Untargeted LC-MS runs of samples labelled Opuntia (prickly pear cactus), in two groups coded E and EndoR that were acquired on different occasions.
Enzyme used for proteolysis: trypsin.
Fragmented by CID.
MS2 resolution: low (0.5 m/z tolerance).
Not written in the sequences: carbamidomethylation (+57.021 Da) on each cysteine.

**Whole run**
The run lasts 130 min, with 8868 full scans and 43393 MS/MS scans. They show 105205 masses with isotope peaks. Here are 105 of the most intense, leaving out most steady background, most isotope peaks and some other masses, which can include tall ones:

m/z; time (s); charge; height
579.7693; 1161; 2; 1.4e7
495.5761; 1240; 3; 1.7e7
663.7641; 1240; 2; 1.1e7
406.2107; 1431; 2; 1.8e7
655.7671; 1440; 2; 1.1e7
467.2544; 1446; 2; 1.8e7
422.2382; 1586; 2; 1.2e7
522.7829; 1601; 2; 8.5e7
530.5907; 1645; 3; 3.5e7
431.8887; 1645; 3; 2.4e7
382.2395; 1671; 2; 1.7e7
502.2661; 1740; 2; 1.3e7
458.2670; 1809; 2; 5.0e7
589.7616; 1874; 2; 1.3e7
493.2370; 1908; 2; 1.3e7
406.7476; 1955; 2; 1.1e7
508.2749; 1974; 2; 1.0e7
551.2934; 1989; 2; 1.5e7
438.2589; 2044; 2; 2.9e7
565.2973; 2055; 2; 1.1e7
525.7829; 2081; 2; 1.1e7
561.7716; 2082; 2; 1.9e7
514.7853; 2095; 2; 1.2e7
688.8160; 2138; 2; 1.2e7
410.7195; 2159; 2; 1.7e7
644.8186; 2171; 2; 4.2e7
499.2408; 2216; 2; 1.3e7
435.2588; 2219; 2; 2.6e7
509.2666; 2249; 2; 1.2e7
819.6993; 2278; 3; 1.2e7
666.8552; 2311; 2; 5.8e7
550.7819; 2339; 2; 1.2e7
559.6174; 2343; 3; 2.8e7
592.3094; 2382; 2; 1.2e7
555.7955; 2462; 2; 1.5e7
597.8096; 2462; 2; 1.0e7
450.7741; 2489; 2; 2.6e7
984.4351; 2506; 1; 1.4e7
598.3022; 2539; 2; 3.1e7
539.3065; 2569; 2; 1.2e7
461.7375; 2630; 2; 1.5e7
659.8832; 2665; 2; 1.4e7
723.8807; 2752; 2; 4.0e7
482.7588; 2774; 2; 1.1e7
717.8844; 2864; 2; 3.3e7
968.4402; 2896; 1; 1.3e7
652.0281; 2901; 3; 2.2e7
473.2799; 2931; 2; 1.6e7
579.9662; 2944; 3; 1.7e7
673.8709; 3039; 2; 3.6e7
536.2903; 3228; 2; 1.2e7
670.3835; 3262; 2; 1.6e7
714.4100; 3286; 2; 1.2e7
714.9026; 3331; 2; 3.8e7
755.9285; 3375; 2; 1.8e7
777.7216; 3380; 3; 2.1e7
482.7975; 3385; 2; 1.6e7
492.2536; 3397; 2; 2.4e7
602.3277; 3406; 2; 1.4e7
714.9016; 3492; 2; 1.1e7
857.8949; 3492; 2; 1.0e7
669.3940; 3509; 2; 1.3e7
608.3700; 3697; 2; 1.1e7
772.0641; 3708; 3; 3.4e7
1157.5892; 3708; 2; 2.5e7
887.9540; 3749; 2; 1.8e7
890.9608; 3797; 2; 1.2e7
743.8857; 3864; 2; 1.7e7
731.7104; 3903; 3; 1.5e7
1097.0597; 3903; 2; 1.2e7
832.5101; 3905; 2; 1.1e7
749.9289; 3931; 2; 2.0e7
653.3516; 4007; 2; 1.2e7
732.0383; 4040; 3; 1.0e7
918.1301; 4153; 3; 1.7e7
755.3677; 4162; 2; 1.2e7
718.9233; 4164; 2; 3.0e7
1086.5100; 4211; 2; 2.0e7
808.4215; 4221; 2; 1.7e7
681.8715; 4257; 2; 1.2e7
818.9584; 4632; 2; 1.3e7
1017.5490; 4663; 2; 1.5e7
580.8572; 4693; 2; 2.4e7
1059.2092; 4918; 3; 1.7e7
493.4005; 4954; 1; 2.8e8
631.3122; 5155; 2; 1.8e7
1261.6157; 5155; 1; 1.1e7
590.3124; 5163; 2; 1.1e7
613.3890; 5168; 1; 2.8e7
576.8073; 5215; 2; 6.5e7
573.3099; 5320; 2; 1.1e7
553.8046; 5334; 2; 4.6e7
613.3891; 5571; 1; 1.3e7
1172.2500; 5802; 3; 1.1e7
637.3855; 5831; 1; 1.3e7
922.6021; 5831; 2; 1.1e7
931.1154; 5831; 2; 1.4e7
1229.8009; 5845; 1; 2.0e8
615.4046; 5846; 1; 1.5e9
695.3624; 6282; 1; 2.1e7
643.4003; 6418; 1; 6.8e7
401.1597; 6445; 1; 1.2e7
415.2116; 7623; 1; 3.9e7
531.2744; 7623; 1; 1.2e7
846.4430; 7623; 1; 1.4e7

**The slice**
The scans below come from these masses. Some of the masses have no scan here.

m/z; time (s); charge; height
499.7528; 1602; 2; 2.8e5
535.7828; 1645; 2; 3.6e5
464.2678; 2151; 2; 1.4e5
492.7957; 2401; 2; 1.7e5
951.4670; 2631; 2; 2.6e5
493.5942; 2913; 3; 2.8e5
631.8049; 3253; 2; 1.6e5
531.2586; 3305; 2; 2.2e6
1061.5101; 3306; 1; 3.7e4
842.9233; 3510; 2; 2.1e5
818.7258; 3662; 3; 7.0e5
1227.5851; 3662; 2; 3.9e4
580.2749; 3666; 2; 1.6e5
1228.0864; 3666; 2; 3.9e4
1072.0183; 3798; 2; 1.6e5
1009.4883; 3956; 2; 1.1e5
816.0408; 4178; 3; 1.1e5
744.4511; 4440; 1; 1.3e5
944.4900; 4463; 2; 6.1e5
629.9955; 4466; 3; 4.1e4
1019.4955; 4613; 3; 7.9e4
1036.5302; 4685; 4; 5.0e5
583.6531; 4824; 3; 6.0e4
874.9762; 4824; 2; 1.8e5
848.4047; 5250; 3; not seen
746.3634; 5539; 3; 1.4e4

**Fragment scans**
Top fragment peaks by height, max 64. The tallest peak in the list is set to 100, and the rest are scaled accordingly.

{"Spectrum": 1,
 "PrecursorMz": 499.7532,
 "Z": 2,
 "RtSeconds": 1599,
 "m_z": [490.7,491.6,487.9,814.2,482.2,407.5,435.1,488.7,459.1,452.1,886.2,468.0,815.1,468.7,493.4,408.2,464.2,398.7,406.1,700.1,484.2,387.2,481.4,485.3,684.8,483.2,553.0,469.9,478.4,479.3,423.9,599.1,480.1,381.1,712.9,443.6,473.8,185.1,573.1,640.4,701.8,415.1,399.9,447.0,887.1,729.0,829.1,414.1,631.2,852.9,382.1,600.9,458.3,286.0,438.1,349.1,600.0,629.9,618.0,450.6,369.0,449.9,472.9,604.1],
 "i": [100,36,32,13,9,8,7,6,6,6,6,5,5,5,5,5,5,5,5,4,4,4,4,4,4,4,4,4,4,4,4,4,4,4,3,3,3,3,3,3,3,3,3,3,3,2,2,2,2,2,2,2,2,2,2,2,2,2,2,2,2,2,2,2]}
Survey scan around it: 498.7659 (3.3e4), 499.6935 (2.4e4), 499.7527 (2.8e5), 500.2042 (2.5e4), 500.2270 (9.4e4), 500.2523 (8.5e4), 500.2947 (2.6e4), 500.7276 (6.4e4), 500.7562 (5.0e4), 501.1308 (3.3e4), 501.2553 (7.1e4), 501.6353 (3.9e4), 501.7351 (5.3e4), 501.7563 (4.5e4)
Ion assignments: 381.1 (y3), 814.2 (y7), 185.1 (b2), 435.1 (y4-NH3), 490.7 (prec-H2O^2+), 815.1 (y7 isotope)
Ranking:
- LATNFASM[+15.9949]K [0.99]

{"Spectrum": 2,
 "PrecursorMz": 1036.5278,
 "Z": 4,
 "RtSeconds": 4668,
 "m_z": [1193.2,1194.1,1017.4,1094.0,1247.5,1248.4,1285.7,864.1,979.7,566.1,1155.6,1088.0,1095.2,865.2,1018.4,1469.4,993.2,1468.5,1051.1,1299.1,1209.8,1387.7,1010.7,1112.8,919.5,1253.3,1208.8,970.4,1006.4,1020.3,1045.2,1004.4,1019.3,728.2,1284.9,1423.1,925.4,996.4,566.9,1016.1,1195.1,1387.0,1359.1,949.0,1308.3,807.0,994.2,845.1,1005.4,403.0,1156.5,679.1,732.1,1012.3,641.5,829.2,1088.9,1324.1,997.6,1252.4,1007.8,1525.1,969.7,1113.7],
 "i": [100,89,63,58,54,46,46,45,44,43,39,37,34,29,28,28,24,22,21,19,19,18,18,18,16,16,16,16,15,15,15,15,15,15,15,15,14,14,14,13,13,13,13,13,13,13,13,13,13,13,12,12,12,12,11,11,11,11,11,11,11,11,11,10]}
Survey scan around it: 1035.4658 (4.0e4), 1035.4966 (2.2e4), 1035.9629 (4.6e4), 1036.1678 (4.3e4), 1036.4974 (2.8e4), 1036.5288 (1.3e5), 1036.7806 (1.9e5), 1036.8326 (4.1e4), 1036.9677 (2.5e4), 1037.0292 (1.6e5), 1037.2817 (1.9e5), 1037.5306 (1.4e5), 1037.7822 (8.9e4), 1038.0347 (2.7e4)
Ion assignments: no ion series assigned
Ranking: no peptide assigned

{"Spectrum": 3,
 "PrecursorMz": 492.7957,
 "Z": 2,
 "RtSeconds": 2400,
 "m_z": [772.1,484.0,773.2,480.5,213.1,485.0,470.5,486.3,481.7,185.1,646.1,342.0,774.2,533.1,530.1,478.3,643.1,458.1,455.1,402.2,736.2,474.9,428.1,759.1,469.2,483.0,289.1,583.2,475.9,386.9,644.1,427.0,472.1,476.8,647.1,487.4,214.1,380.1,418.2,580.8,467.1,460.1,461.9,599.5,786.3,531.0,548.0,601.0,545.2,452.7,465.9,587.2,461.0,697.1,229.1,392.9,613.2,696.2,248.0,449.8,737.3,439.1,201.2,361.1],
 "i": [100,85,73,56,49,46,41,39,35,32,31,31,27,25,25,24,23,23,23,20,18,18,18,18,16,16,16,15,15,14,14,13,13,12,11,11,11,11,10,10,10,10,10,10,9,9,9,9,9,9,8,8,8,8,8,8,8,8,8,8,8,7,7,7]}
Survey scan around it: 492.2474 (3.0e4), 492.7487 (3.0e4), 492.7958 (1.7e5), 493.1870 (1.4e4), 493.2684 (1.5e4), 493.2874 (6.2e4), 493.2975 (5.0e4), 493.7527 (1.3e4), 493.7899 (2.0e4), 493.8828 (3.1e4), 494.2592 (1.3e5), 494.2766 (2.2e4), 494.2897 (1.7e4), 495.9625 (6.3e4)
Ion assignments: 289.1 (y2), 402.2 (y3), 530.1 (y4), 643.1 (y5), 772.1 (y6), 213.1 (b2), 342.0 (b3), 455.1 (b4), 583.2 (b5), 696.2 (b6), 185.1 (a2), 484.0 (prec-H2O^2+), 531.0 (y4 isotope)
Ranking:
- IVELQLNR [0.30]
- IVEIQLNR [0.30]
- LVELQLNR [0.30]
Mass alone cannot separate the I and L versions.

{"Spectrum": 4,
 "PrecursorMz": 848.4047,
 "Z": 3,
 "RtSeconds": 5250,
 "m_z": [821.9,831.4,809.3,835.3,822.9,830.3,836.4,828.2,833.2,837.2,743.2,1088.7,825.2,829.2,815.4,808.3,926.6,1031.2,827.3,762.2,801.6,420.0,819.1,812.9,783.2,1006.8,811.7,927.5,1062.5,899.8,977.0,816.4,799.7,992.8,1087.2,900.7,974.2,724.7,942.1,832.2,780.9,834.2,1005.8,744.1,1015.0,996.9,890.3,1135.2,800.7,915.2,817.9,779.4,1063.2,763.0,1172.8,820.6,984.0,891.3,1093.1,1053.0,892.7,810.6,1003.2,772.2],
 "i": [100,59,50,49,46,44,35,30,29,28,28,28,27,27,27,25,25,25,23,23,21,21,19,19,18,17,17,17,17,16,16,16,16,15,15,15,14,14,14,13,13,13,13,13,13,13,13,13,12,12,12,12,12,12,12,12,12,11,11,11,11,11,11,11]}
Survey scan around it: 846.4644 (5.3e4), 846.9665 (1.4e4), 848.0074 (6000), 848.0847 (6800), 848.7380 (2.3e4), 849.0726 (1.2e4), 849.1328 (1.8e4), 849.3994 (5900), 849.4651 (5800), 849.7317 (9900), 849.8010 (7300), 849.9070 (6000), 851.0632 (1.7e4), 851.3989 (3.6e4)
Ion assignments: 892.7 (y15^2+), 1015.0 (y17^2+), 779.4 (b13^2+), 1062.5 (b18^2+ or y18-H2O^2+)
Ranking:
- SVSQLMNLM[+15.9949]DQFM[+15.9949]ENPLLSASR [0.65]
- SVSQLM[+15.9949]NLMDQFM[+15.9949]ENPLLSASR [0.20]
Positional isomers that this scan does not fully resolve.

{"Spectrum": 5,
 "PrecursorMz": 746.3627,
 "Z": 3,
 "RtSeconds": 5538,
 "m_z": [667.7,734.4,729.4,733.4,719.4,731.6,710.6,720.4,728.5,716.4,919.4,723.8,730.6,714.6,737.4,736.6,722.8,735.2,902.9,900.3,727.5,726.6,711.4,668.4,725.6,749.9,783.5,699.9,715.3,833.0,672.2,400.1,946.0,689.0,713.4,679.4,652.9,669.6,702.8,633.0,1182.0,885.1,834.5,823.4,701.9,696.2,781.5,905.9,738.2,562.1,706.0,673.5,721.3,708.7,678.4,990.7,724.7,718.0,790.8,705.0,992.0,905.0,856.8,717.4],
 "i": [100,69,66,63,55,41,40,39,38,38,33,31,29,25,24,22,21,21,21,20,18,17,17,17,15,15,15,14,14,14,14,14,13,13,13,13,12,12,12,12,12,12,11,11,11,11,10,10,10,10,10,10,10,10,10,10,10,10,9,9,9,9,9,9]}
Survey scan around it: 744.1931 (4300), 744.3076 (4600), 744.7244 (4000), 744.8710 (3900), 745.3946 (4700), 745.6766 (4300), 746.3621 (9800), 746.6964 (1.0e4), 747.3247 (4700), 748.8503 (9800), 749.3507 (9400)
Ion assignments: no ion series assigned
Ranking: unidentified

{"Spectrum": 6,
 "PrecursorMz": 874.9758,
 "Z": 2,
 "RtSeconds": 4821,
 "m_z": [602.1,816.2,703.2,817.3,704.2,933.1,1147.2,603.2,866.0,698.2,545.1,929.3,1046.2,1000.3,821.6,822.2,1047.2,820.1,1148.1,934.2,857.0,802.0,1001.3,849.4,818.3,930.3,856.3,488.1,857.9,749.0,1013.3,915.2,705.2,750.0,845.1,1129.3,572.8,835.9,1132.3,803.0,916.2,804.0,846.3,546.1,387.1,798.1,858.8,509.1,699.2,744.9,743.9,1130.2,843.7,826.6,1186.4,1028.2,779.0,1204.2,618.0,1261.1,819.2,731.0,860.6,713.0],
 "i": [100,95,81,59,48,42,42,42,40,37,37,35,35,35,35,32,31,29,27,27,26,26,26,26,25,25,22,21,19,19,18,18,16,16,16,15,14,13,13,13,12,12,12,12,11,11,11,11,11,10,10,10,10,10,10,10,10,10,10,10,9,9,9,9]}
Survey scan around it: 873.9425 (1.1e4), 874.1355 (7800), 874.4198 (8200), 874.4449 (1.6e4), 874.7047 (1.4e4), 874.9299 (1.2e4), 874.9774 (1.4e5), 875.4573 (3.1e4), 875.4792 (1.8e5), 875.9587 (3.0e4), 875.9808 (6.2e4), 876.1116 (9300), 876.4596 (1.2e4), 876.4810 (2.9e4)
Ion assignments: 387.1 (y3), 488.1 (y4), 545.1 (y5), 602.1 (y6), 703.2 (y7), 816.2 (y8), 929.3 (y9), 1000.3 (y10), 749.0 (b6), 820.1 (b7), 933.1 (b8), 1046.2 (b9), 1147.2 (b10), 1204.2 (b11), 618.0 (b5-H2O), 731.0 (b6-H2O), 915.2 (b8-H2O), 1028.2 (b9-H2O), 1129.3 (b10-H2O), 1186.4 (b11-H2O), 866.0 (prec-H2O^2+), 546.1 (y5 isotope), 603.2 (y6 isotope), 704.2 (y7 isotope), 817.3 (y8 isotope), 916.2 (b8-H2O isotope), 930.3 (y9 isotope), 934.2 (b8 isotope), 1001.3 (y10 isotope), 1130.2 (b10-H2O isotope), 1148.1 (b10 isotope)
Ranking:
- EYLDDIAILTGGTVIR [0.99]

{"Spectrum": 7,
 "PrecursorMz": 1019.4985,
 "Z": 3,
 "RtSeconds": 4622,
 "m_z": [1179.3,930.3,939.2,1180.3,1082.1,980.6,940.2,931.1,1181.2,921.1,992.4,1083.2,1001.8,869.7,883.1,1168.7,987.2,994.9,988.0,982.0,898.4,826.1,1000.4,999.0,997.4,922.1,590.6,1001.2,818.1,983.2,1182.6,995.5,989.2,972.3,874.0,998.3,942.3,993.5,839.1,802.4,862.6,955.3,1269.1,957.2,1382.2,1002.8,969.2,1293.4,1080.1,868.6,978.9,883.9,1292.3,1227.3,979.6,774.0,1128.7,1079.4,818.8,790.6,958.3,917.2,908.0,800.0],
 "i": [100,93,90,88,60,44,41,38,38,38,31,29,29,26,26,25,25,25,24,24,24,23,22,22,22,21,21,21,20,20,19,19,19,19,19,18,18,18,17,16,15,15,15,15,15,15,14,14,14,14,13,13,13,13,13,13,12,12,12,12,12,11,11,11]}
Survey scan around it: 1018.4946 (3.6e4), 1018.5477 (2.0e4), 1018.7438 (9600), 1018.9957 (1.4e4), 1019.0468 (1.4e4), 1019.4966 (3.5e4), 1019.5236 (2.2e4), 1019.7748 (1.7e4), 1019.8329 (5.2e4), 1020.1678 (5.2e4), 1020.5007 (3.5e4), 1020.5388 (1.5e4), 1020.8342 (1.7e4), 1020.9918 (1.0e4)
Ion assignments: 898.4 (y7), 818.1 (y15^2+), 939.2 (b17^2+), 1080.1 (b20^2+)
Ranking:
- AVYHM[+15.9949]PTTENDM[+15.9949]PSASIPLALQSLFYK [0.90]

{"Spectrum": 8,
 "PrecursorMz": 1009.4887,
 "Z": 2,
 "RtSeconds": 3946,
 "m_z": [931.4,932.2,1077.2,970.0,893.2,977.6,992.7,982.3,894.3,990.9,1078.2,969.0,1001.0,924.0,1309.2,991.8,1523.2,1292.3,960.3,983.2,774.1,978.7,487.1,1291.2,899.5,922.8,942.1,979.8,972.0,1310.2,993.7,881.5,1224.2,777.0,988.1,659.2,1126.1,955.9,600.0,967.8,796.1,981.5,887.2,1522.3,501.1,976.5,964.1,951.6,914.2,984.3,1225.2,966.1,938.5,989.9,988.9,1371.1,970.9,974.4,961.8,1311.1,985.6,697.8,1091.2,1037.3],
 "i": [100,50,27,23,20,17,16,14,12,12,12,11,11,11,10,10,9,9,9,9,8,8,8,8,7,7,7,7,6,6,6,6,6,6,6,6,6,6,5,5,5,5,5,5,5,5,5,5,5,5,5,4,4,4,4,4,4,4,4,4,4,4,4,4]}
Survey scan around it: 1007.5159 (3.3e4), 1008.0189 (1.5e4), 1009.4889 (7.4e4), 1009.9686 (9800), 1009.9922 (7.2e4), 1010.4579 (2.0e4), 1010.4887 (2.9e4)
Ion assignments: 501.1 (y4), 774.1 (y7), 931.4 (y16^2+), 985.6 (y9-NH3)
Ranking:
- GVPEINVCM[+15.9949]DIDASNVLR [0.90]

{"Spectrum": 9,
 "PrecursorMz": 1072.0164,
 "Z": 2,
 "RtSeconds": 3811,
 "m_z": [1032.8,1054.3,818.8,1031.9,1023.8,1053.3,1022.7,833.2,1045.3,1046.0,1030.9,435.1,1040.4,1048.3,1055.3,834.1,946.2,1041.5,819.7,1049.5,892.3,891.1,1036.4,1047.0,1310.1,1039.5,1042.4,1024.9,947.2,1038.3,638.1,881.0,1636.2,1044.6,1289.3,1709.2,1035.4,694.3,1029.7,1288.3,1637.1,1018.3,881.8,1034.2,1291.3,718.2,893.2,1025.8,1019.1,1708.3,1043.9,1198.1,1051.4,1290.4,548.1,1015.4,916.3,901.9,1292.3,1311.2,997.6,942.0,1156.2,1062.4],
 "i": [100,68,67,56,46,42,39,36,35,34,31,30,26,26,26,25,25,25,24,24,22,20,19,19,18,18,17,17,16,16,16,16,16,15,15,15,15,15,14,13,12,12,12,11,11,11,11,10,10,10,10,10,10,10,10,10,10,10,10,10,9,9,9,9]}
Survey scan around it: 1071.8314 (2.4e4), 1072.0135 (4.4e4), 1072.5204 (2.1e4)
Ion assignments: 435.1 (y3), 548.1 (y4), 718.2 (y6), 833.2 (y7), 946.2 (y8), 1045.3 (y9), 1015.4 (y17^2+), 834.1 (y7 isotope), 947.2 (y8 isotope)
Ranking:
- LAEYM[+15.9949]TDEEVLN[+0.9840]GIIYPR [0.45]

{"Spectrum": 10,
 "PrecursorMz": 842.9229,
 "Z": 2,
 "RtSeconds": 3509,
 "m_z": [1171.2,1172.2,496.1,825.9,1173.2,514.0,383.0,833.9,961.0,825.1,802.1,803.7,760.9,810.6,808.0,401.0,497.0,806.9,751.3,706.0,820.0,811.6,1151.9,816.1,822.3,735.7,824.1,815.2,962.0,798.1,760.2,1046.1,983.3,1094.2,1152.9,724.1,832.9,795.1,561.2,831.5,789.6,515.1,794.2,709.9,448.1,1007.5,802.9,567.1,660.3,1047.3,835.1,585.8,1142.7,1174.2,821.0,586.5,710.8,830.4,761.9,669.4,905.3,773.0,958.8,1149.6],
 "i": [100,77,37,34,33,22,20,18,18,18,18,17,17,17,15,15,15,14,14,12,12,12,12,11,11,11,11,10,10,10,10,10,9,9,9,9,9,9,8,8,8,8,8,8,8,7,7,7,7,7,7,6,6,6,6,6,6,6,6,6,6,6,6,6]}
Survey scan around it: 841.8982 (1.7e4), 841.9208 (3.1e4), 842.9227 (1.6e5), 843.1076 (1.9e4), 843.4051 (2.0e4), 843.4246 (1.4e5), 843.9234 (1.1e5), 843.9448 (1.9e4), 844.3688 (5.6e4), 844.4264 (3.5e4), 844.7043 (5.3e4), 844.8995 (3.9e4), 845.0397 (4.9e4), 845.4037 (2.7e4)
Ion assignments: no ion series assigned
Ranking: unknown

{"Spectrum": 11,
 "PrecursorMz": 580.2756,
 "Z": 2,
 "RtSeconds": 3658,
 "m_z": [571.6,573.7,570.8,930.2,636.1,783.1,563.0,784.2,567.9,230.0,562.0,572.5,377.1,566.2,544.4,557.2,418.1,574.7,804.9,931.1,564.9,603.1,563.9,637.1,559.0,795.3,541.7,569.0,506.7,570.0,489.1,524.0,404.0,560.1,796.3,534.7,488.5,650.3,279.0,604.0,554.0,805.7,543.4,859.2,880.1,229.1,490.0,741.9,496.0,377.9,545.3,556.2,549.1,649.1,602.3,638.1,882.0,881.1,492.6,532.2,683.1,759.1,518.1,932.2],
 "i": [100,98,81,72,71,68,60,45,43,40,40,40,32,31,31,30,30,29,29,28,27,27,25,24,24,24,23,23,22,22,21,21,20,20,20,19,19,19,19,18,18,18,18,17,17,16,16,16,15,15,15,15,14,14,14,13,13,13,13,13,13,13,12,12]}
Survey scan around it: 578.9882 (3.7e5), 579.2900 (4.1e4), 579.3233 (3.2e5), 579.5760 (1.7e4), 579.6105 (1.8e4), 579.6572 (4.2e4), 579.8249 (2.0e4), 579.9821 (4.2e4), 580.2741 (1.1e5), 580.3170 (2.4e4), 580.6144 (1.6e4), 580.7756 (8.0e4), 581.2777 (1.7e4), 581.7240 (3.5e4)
Ion assignments: 418.1 (y4), 489.1 (y5), 636.1 (y6), 783.1 (y7), 930.2 (y8), 230.0 (b2), 377.1 (b3), 524.0 (b4), 570.8 (prec-H2O^2+), 637.1 (y6 isotope), 931.1 (y8 isotope)
Ranking:
- DNFFFAGVDK [0.98]

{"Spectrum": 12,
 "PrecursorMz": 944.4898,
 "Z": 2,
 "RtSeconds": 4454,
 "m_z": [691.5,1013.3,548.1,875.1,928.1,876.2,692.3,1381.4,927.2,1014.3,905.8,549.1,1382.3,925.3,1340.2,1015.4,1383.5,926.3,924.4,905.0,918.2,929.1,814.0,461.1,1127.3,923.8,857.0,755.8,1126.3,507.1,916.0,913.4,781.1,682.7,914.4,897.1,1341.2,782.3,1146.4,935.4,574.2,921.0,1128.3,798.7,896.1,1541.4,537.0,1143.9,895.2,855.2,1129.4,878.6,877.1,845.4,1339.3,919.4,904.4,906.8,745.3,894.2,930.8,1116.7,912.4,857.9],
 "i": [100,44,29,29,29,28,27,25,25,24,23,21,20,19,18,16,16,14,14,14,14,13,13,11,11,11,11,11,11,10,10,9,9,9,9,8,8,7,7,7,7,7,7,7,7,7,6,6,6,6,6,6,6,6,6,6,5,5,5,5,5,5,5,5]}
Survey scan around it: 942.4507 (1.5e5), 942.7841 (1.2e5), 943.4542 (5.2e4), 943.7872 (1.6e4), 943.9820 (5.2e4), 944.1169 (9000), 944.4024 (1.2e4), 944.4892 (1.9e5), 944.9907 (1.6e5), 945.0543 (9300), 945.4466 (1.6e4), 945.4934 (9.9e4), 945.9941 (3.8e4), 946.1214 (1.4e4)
Ion assignments: 461.1 (y5), 574.2 (y6), 845.4 (y9), 1013.3 (y11), 1381.4 (y15), 691.5 (y15^2+), 755.8 (y16^2+), 875.1 (b8), 925.3 (y10-NH3), 857.0 (b8-H2O), 928.1 (b9-H2O), 918.2 (a9), 507.1 (b4 or y11^2+), 1126.3 (y12 or b11-H2O), 935.4 (prec-H2O^2+), 857.9 (b8-H2O isotope), 929.1 (b9-H2O isotope), 1014.3 (y11 isotope), 1382.3 (y15 isotope)
Ranking:
- DFDEPGTLAPTGLLLGGSK [0.90]

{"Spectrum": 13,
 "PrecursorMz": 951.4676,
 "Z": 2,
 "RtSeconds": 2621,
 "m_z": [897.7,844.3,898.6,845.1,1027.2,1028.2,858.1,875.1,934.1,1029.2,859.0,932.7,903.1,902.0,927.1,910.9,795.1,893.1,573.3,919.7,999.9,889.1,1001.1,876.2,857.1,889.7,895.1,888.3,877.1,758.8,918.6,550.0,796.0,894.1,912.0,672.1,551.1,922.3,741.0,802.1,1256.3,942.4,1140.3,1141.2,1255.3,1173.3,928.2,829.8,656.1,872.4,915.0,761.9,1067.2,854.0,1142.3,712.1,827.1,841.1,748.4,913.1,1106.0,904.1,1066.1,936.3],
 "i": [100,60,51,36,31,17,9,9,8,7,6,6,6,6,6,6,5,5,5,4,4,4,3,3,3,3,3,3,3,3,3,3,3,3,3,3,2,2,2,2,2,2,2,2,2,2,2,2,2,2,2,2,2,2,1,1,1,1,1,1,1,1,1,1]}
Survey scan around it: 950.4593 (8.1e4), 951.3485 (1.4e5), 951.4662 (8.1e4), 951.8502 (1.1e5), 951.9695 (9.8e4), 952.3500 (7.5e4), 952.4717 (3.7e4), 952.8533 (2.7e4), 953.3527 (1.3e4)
Ion assignments: 573.3 (y5), 672.1 (y6), 1027.2 (y9), 1140.3 (y10), 875.1 (b8), 857.1 (b8-H2O), 858.1 (b8-NH3 or y15^2+), 876.2 (b8 isotope), 1028.2 (y9 isotope)
Ranking:
- VSANM[+15.9949]QDIPEEVGQIQK [0.90]

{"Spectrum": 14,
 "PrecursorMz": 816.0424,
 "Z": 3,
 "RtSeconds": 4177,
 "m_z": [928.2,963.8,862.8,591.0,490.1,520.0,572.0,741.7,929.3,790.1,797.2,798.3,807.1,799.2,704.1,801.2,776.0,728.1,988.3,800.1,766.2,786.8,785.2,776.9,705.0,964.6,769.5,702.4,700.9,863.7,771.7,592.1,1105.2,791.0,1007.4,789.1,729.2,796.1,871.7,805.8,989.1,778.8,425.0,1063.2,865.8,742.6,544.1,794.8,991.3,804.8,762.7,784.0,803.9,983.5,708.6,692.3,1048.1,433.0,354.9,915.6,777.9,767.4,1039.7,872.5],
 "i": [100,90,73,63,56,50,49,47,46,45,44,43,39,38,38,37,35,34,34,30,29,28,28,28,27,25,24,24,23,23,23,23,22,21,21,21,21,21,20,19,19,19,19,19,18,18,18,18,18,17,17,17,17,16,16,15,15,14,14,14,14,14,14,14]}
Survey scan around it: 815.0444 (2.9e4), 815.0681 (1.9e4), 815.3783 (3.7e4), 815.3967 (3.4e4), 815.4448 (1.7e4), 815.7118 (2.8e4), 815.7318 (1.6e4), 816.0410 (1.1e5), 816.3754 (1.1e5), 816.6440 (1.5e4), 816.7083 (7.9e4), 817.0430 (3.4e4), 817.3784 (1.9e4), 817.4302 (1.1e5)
Ion assignments: 433.0 (y3), 520.0 (y4), 591.0 (y5), 704.1 (y6), 988.3 (y18^2+), 771.7 (b14^2+), 928.2 (b17^2+), 963.8 (b18^2+), 1007.4 (b19^2+), 728.1 (b13^2+ or y13^2+), 871.7 (b16^2+ or y16^2+), 991.3 (y9 or b9), 592.1 (y5 isotope)
Ranking:
- [+42.0106]-AEEVSM[+15.9949]NGDVHDLSSLLASEER [0.90]

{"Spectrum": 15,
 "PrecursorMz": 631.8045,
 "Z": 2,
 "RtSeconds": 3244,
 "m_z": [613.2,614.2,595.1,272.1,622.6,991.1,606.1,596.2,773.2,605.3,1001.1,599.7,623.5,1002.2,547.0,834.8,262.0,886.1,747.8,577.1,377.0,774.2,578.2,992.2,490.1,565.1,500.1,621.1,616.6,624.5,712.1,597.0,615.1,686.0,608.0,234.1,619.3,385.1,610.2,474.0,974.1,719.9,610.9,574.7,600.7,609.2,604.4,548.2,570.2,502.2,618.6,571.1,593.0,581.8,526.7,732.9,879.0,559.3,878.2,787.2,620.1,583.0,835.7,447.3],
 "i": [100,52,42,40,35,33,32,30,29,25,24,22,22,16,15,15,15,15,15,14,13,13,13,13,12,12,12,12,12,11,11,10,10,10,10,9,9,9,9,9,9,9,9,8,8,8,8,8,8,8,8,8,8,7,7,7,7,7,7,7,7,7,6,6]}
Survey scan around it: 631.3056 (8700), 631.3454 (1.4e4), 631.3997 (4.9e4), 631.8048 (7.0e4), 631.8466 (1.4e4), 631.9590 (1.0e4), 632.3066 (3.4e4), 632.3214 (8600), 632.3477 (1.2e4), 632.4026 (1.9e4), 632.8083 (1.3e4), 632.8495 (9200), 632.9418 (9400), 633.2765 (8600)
Ion assignments: 272.1 (y2), 385.1 (y3), 500.1 (y4), 686.0 (y6), 773.2 (y7), 886.1 (y8), 1001.1 (y9), 574.7 (y10^2+), 262.0 (b2), 377.0 (b3), 490.1 (b4), 577.1 (b5), 878.2 (b8), 991.1 (b9), 234.1 (a2), 622.6 (prec-H2O^2+), 774.2 (y7 isotope), 992.2 (b9 isotope), 1002.2 (y9 isotope)
Ranking:
- NFDLSDADIPR [0.99]

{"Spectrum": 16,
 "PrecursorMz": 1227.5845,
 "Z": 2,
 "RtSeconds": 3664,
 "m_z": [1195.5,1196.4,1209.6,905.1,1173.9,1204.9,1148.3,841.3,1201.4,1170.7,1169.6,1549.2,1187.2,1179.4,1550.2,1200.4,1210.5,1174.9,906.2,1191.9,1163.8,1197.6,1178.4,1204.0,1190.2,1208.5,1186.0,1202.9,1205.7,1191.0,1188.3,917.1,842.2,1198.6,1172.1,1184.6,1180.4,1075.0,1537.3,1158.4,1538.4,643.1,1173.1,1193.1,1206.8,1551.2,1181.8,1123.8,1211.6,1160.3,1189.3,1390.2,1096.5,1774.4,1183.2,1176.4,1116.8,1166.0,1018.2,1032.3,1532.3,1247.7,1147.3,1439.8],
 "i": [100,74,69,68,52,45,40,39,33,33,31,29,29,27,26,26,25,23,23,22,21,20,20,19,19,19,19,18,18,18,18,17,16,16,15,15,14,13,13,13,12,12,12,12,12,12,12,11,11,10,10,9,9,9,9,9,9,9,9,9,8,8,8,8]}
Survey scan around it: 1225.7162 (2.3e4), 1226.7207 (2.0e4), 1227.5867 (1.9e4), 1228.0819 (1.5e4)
Ion assignments: 905.1 (y9), 1208.5 (b11), 906.2 (y9 isotope)
Ranking:
- DKFPEANDFGSEVIPGATSIGM[+15.9949]R [0.90]

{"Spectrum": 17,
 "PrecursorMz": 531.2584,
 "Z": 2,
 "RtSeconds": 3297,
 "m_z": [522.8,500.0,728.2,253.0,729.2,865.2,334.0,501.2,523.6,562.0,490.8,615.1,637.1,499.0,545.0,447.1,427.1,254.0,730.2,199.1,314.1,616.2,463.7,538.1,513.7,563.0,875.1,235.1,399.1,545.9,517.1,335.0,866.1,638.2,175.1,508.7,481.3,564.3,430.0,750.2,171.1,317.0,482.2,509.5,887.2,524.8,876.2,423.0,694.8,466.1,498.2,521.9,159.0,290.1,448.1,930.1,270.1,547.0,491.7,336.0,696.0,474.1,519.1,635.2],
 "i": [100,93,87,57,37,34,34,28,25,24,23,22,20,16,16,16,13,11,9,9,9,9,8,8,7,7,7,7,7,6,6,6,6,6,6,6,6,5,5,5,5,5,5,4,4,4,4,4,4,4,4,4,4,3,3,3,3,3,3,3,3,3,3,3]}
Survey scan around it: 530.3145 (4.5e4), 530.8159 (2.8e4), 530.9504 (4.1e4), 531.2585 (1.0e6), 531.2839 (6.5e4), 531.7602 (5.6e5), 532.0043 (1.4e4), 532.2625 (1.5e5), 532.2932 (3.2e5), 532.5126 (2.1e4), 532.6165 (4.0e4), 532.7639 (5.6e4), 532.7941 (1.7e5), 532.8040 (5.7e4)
Ion assignments: 175.1 (y1), 290.1 (y2), 500.0 (y4), 615.1 (y5), 728.2 (y6), 875.1 (y7), 334.0 (b2), 447.1 (b3), 562.0 (b4), 887.2 (b7), 448.1 (b3 isotope), 501.2 (y4 isotope), 563.0 (b4 isotope), 616.2 (y5 isotope), 729.2 (y6 isotope), 876.2 (y7 isotope)
Ranking:
- WM[+15.9949]LDPLDR [0.99]

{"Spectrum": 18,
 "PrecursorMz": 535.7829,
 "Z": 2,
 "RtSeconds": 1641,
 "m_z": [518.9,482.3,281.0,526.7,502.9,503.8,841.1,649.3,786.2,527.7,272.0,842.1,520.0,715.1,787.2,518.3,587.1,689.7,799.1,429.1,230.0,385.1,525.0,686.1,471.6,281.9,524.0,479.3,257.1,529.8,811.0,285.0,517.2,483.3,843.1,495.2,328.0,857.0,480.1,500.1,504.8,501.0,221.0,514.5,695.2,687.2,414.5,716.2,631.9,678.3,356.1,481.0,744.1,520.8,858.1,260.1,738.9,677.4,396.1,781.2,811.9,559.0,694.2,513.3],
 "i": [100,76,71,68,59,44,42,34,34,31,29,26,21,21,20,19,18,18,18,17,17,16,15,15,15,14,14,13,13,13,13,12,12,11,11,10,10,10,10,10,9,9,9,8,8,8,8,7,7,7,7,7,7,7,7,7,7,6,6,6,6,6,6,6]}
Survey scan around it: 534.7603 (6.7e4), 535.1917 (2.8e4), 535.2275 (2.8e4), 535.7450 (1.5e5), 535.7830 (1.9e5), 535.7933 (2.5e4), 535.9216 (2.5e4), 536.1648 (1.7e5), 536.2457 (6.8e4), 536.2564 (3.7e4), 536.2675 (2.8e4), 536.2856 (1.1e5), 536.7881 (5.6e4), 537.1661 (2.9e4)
Ion assignments: 272.0 (y2), 385.1 (y3), 500.1 (y4), 587.1 (y5), 715.1 (y6), 786.2 (y7), 471.6 (y9^2+), 285.0 (b4), 356.1 (b5), 686.1 (b8), 781.2 (b9-H2O), 328.0 (a5), 526.7 (prec-H2O^2+), 687.2 (b8 isotope), 716.2 (y6 isotope), 787.2 (y7 isotope)
Ranking:
- GAGVAQSDLPR [0.99]

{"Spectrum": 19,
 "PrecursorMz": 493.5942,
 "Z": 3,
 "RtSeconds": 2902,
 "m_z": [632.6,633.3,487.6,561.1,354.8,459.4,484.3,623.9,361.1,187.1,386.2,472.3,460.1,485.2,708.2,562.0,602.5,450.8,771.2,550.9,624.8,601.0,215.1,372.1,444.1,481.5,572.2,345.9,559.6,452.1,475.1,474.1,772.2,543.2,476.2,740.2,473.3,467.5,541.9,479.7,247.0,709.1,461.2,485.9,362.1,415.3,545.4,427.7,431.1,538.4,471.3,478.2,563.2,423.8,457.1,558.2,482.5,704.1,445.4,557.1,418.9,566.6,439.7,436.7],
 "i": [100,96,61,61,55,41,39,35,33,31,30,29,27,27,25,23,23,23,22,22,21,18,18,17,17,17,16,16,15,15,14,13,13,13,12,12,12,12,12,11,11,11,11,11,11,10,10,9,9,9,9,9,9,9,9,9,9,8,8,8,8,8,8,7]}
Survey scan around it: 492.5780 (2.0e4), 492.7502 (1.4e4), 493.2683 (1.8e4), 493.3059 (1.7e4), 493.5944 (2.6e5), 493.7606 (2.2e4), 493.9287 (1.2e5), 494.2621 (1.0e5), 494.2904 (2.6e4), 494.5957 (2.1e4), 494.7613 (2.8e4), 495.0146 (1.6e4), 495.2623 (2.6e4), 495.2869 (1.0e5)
Ion assignments: 361.1 (y2), 474.1 (y3), 561.1 (y4), 708.2 (y5), 354.8 (y5^2+), 439.7 (y7^2+), 632.6 (y10^2+), 215.1 (b2), 771.2 (b7), 386.2 (b7^2+), 459.4 (b8^2+), 543.2 (y4-H2O), 187.1 (a2), 559.6 (b10^2+ or y9-H2O^2+), 487.6 (prec-H2O^3+), 362.1 (y2 isotope), 562.0 (y4 isotope), 709.1 (y5 isotope), 772.2 (b7 isotope)
Ranking:
- TIKEEGLM[+15.9949]SLWR [0.99]

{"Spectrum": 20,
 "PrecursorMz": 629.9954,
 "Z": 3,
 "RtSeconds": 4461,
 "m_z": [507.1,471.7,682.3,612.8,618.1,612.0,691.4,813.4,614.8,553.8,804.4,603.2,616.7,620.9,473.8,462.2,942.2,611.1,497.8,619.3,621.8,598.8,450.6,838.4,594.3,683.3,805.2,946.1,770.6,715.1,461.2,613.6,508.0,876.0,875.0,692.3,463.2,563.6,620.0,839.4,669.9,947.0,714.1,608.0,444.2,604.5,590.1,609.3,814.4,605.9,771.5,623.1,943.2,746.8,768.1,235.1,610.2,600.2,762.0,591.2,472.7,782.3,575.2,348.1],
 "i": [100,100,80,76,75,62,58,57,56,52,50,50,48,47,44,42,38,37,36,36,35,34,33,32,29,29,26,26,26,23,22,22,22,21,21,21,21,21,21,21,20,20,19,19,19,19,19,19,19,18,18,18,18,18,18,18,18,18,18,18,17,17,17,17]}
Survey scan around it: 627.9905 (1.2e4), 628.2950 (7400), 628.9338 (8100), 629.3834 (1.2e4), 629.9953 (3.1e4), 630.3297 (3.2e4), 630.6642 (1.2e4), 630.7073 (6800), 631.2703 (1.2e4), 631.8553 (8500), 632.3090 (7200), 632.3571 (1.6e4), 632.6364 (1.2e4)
Ion assignments: 348.1 (y4), 461.2 (y5), 471.7 (y10^2+), 614.8 (y13^2+), 691.4 (y15^2+), 813.4 (y17^2+), 473.8 (b9^2+), 444.2 (y5-NH3), 235.1 (a2), 507.1 (b4 or y11^2+)
Ranking:
- DFDEPGTLAPTGLLLGGSK [0.99]

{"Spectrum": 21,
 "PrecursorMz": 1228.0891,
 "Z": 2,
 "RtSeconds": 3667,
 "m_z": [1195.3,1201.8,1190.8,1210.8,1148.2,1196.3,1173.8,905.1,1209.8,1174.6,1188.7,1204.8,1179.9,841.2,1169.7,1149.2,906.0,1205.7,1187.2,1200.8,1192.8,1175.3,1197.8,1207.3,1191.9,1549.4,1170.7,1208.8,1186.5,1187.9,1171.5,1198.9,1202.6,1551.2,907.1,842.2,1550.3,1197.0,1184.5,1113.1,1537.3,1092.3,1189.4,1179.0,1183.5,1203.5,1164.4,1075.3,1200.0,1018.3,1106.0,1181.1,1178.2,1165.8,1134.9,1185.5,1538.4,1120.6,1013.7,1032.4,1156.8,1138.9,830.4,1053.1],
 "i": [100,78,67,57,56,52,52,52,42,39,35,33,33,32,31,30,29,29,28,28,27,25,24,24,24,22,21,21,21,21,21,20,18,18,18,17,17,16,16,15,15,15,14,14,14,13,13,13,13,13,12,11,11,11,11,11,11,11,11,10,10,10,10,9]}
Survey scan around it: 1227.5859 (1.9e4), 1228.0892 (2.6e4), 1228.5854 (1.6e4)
Ion assignments: 1106.0 (y21^2+)
Ranking:
- DKFPEANDFGSEVIPGATSIGM[+15.9949]R picked at isotope +1 [0.25]
- DKFPEANDFGSEVIP[+15.9949]GATSIGMR picked at isotope +1 [0.20]
Positional isomers that this scan does not fully resolve.

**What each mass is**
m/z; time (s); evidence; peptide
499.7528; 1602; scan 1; LATNFASM[+15.9949]K
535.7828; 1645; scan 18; GAGVAQSDLPR
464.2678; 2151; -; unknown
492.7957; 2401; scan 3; IVELQLNR (I or L uncertain)
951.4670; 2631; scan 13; VSANM[+15.9949]QDIPEEVGQIQK
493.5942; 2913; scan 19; TIKEEGLM[+15.9949]SLWR
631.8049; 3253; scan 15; NFDLSDADIPR
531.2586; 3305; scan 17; WM[+15.9949]LDPLDR
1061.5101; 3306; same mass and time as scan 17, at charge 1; WM[+15.9949]LDPLDR
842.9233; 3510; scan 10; unknown
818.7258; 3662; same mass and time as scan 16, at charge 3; DKFPEANDFGSEVIPGATSIGM[+15.9949]R
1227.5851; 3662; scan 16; DKFPEANDFGSEVIPGATSIGM[+15.9949]R
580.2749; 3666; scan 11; DNFFFAGVDK
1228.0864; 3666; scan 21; DKFPEANDFGSEVIPGATSIGM[+15.9949]R picked at isotope +1 (only a guess)
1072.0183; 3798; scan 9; LAEYM[+15.9949]TDEEVLN[+0.9840]GIIYPR (only a guess)
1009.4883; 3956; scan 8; GVPEINVCM[+15.9949]DIDASNVLR
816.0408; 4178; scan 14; [+42.0106]-AEEVSM[+15.9949]NGDVHDLSSLLASEER
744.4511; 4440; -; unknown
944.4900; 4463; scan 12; DFDEPGTLAPTGLLLGGSK
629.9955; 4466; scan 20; DFDEPGTLAPTGLLLGGSK
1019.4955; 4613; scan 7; AVYHM[+15.9949]PTTENDM[+15.9949]PSASIPLALQSLFYK
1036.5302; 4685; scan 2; unknown
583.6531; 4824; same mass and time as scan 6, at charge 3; EYLDDIAILTGGTVIR
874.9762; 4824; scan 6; EYLDDIAILTGGTVIR
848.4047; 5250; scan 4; SVSQLMNLM[+15.9949]DQFM[+15.9949]ENPLLSASR (site uncertain)
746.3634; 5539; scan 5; unknown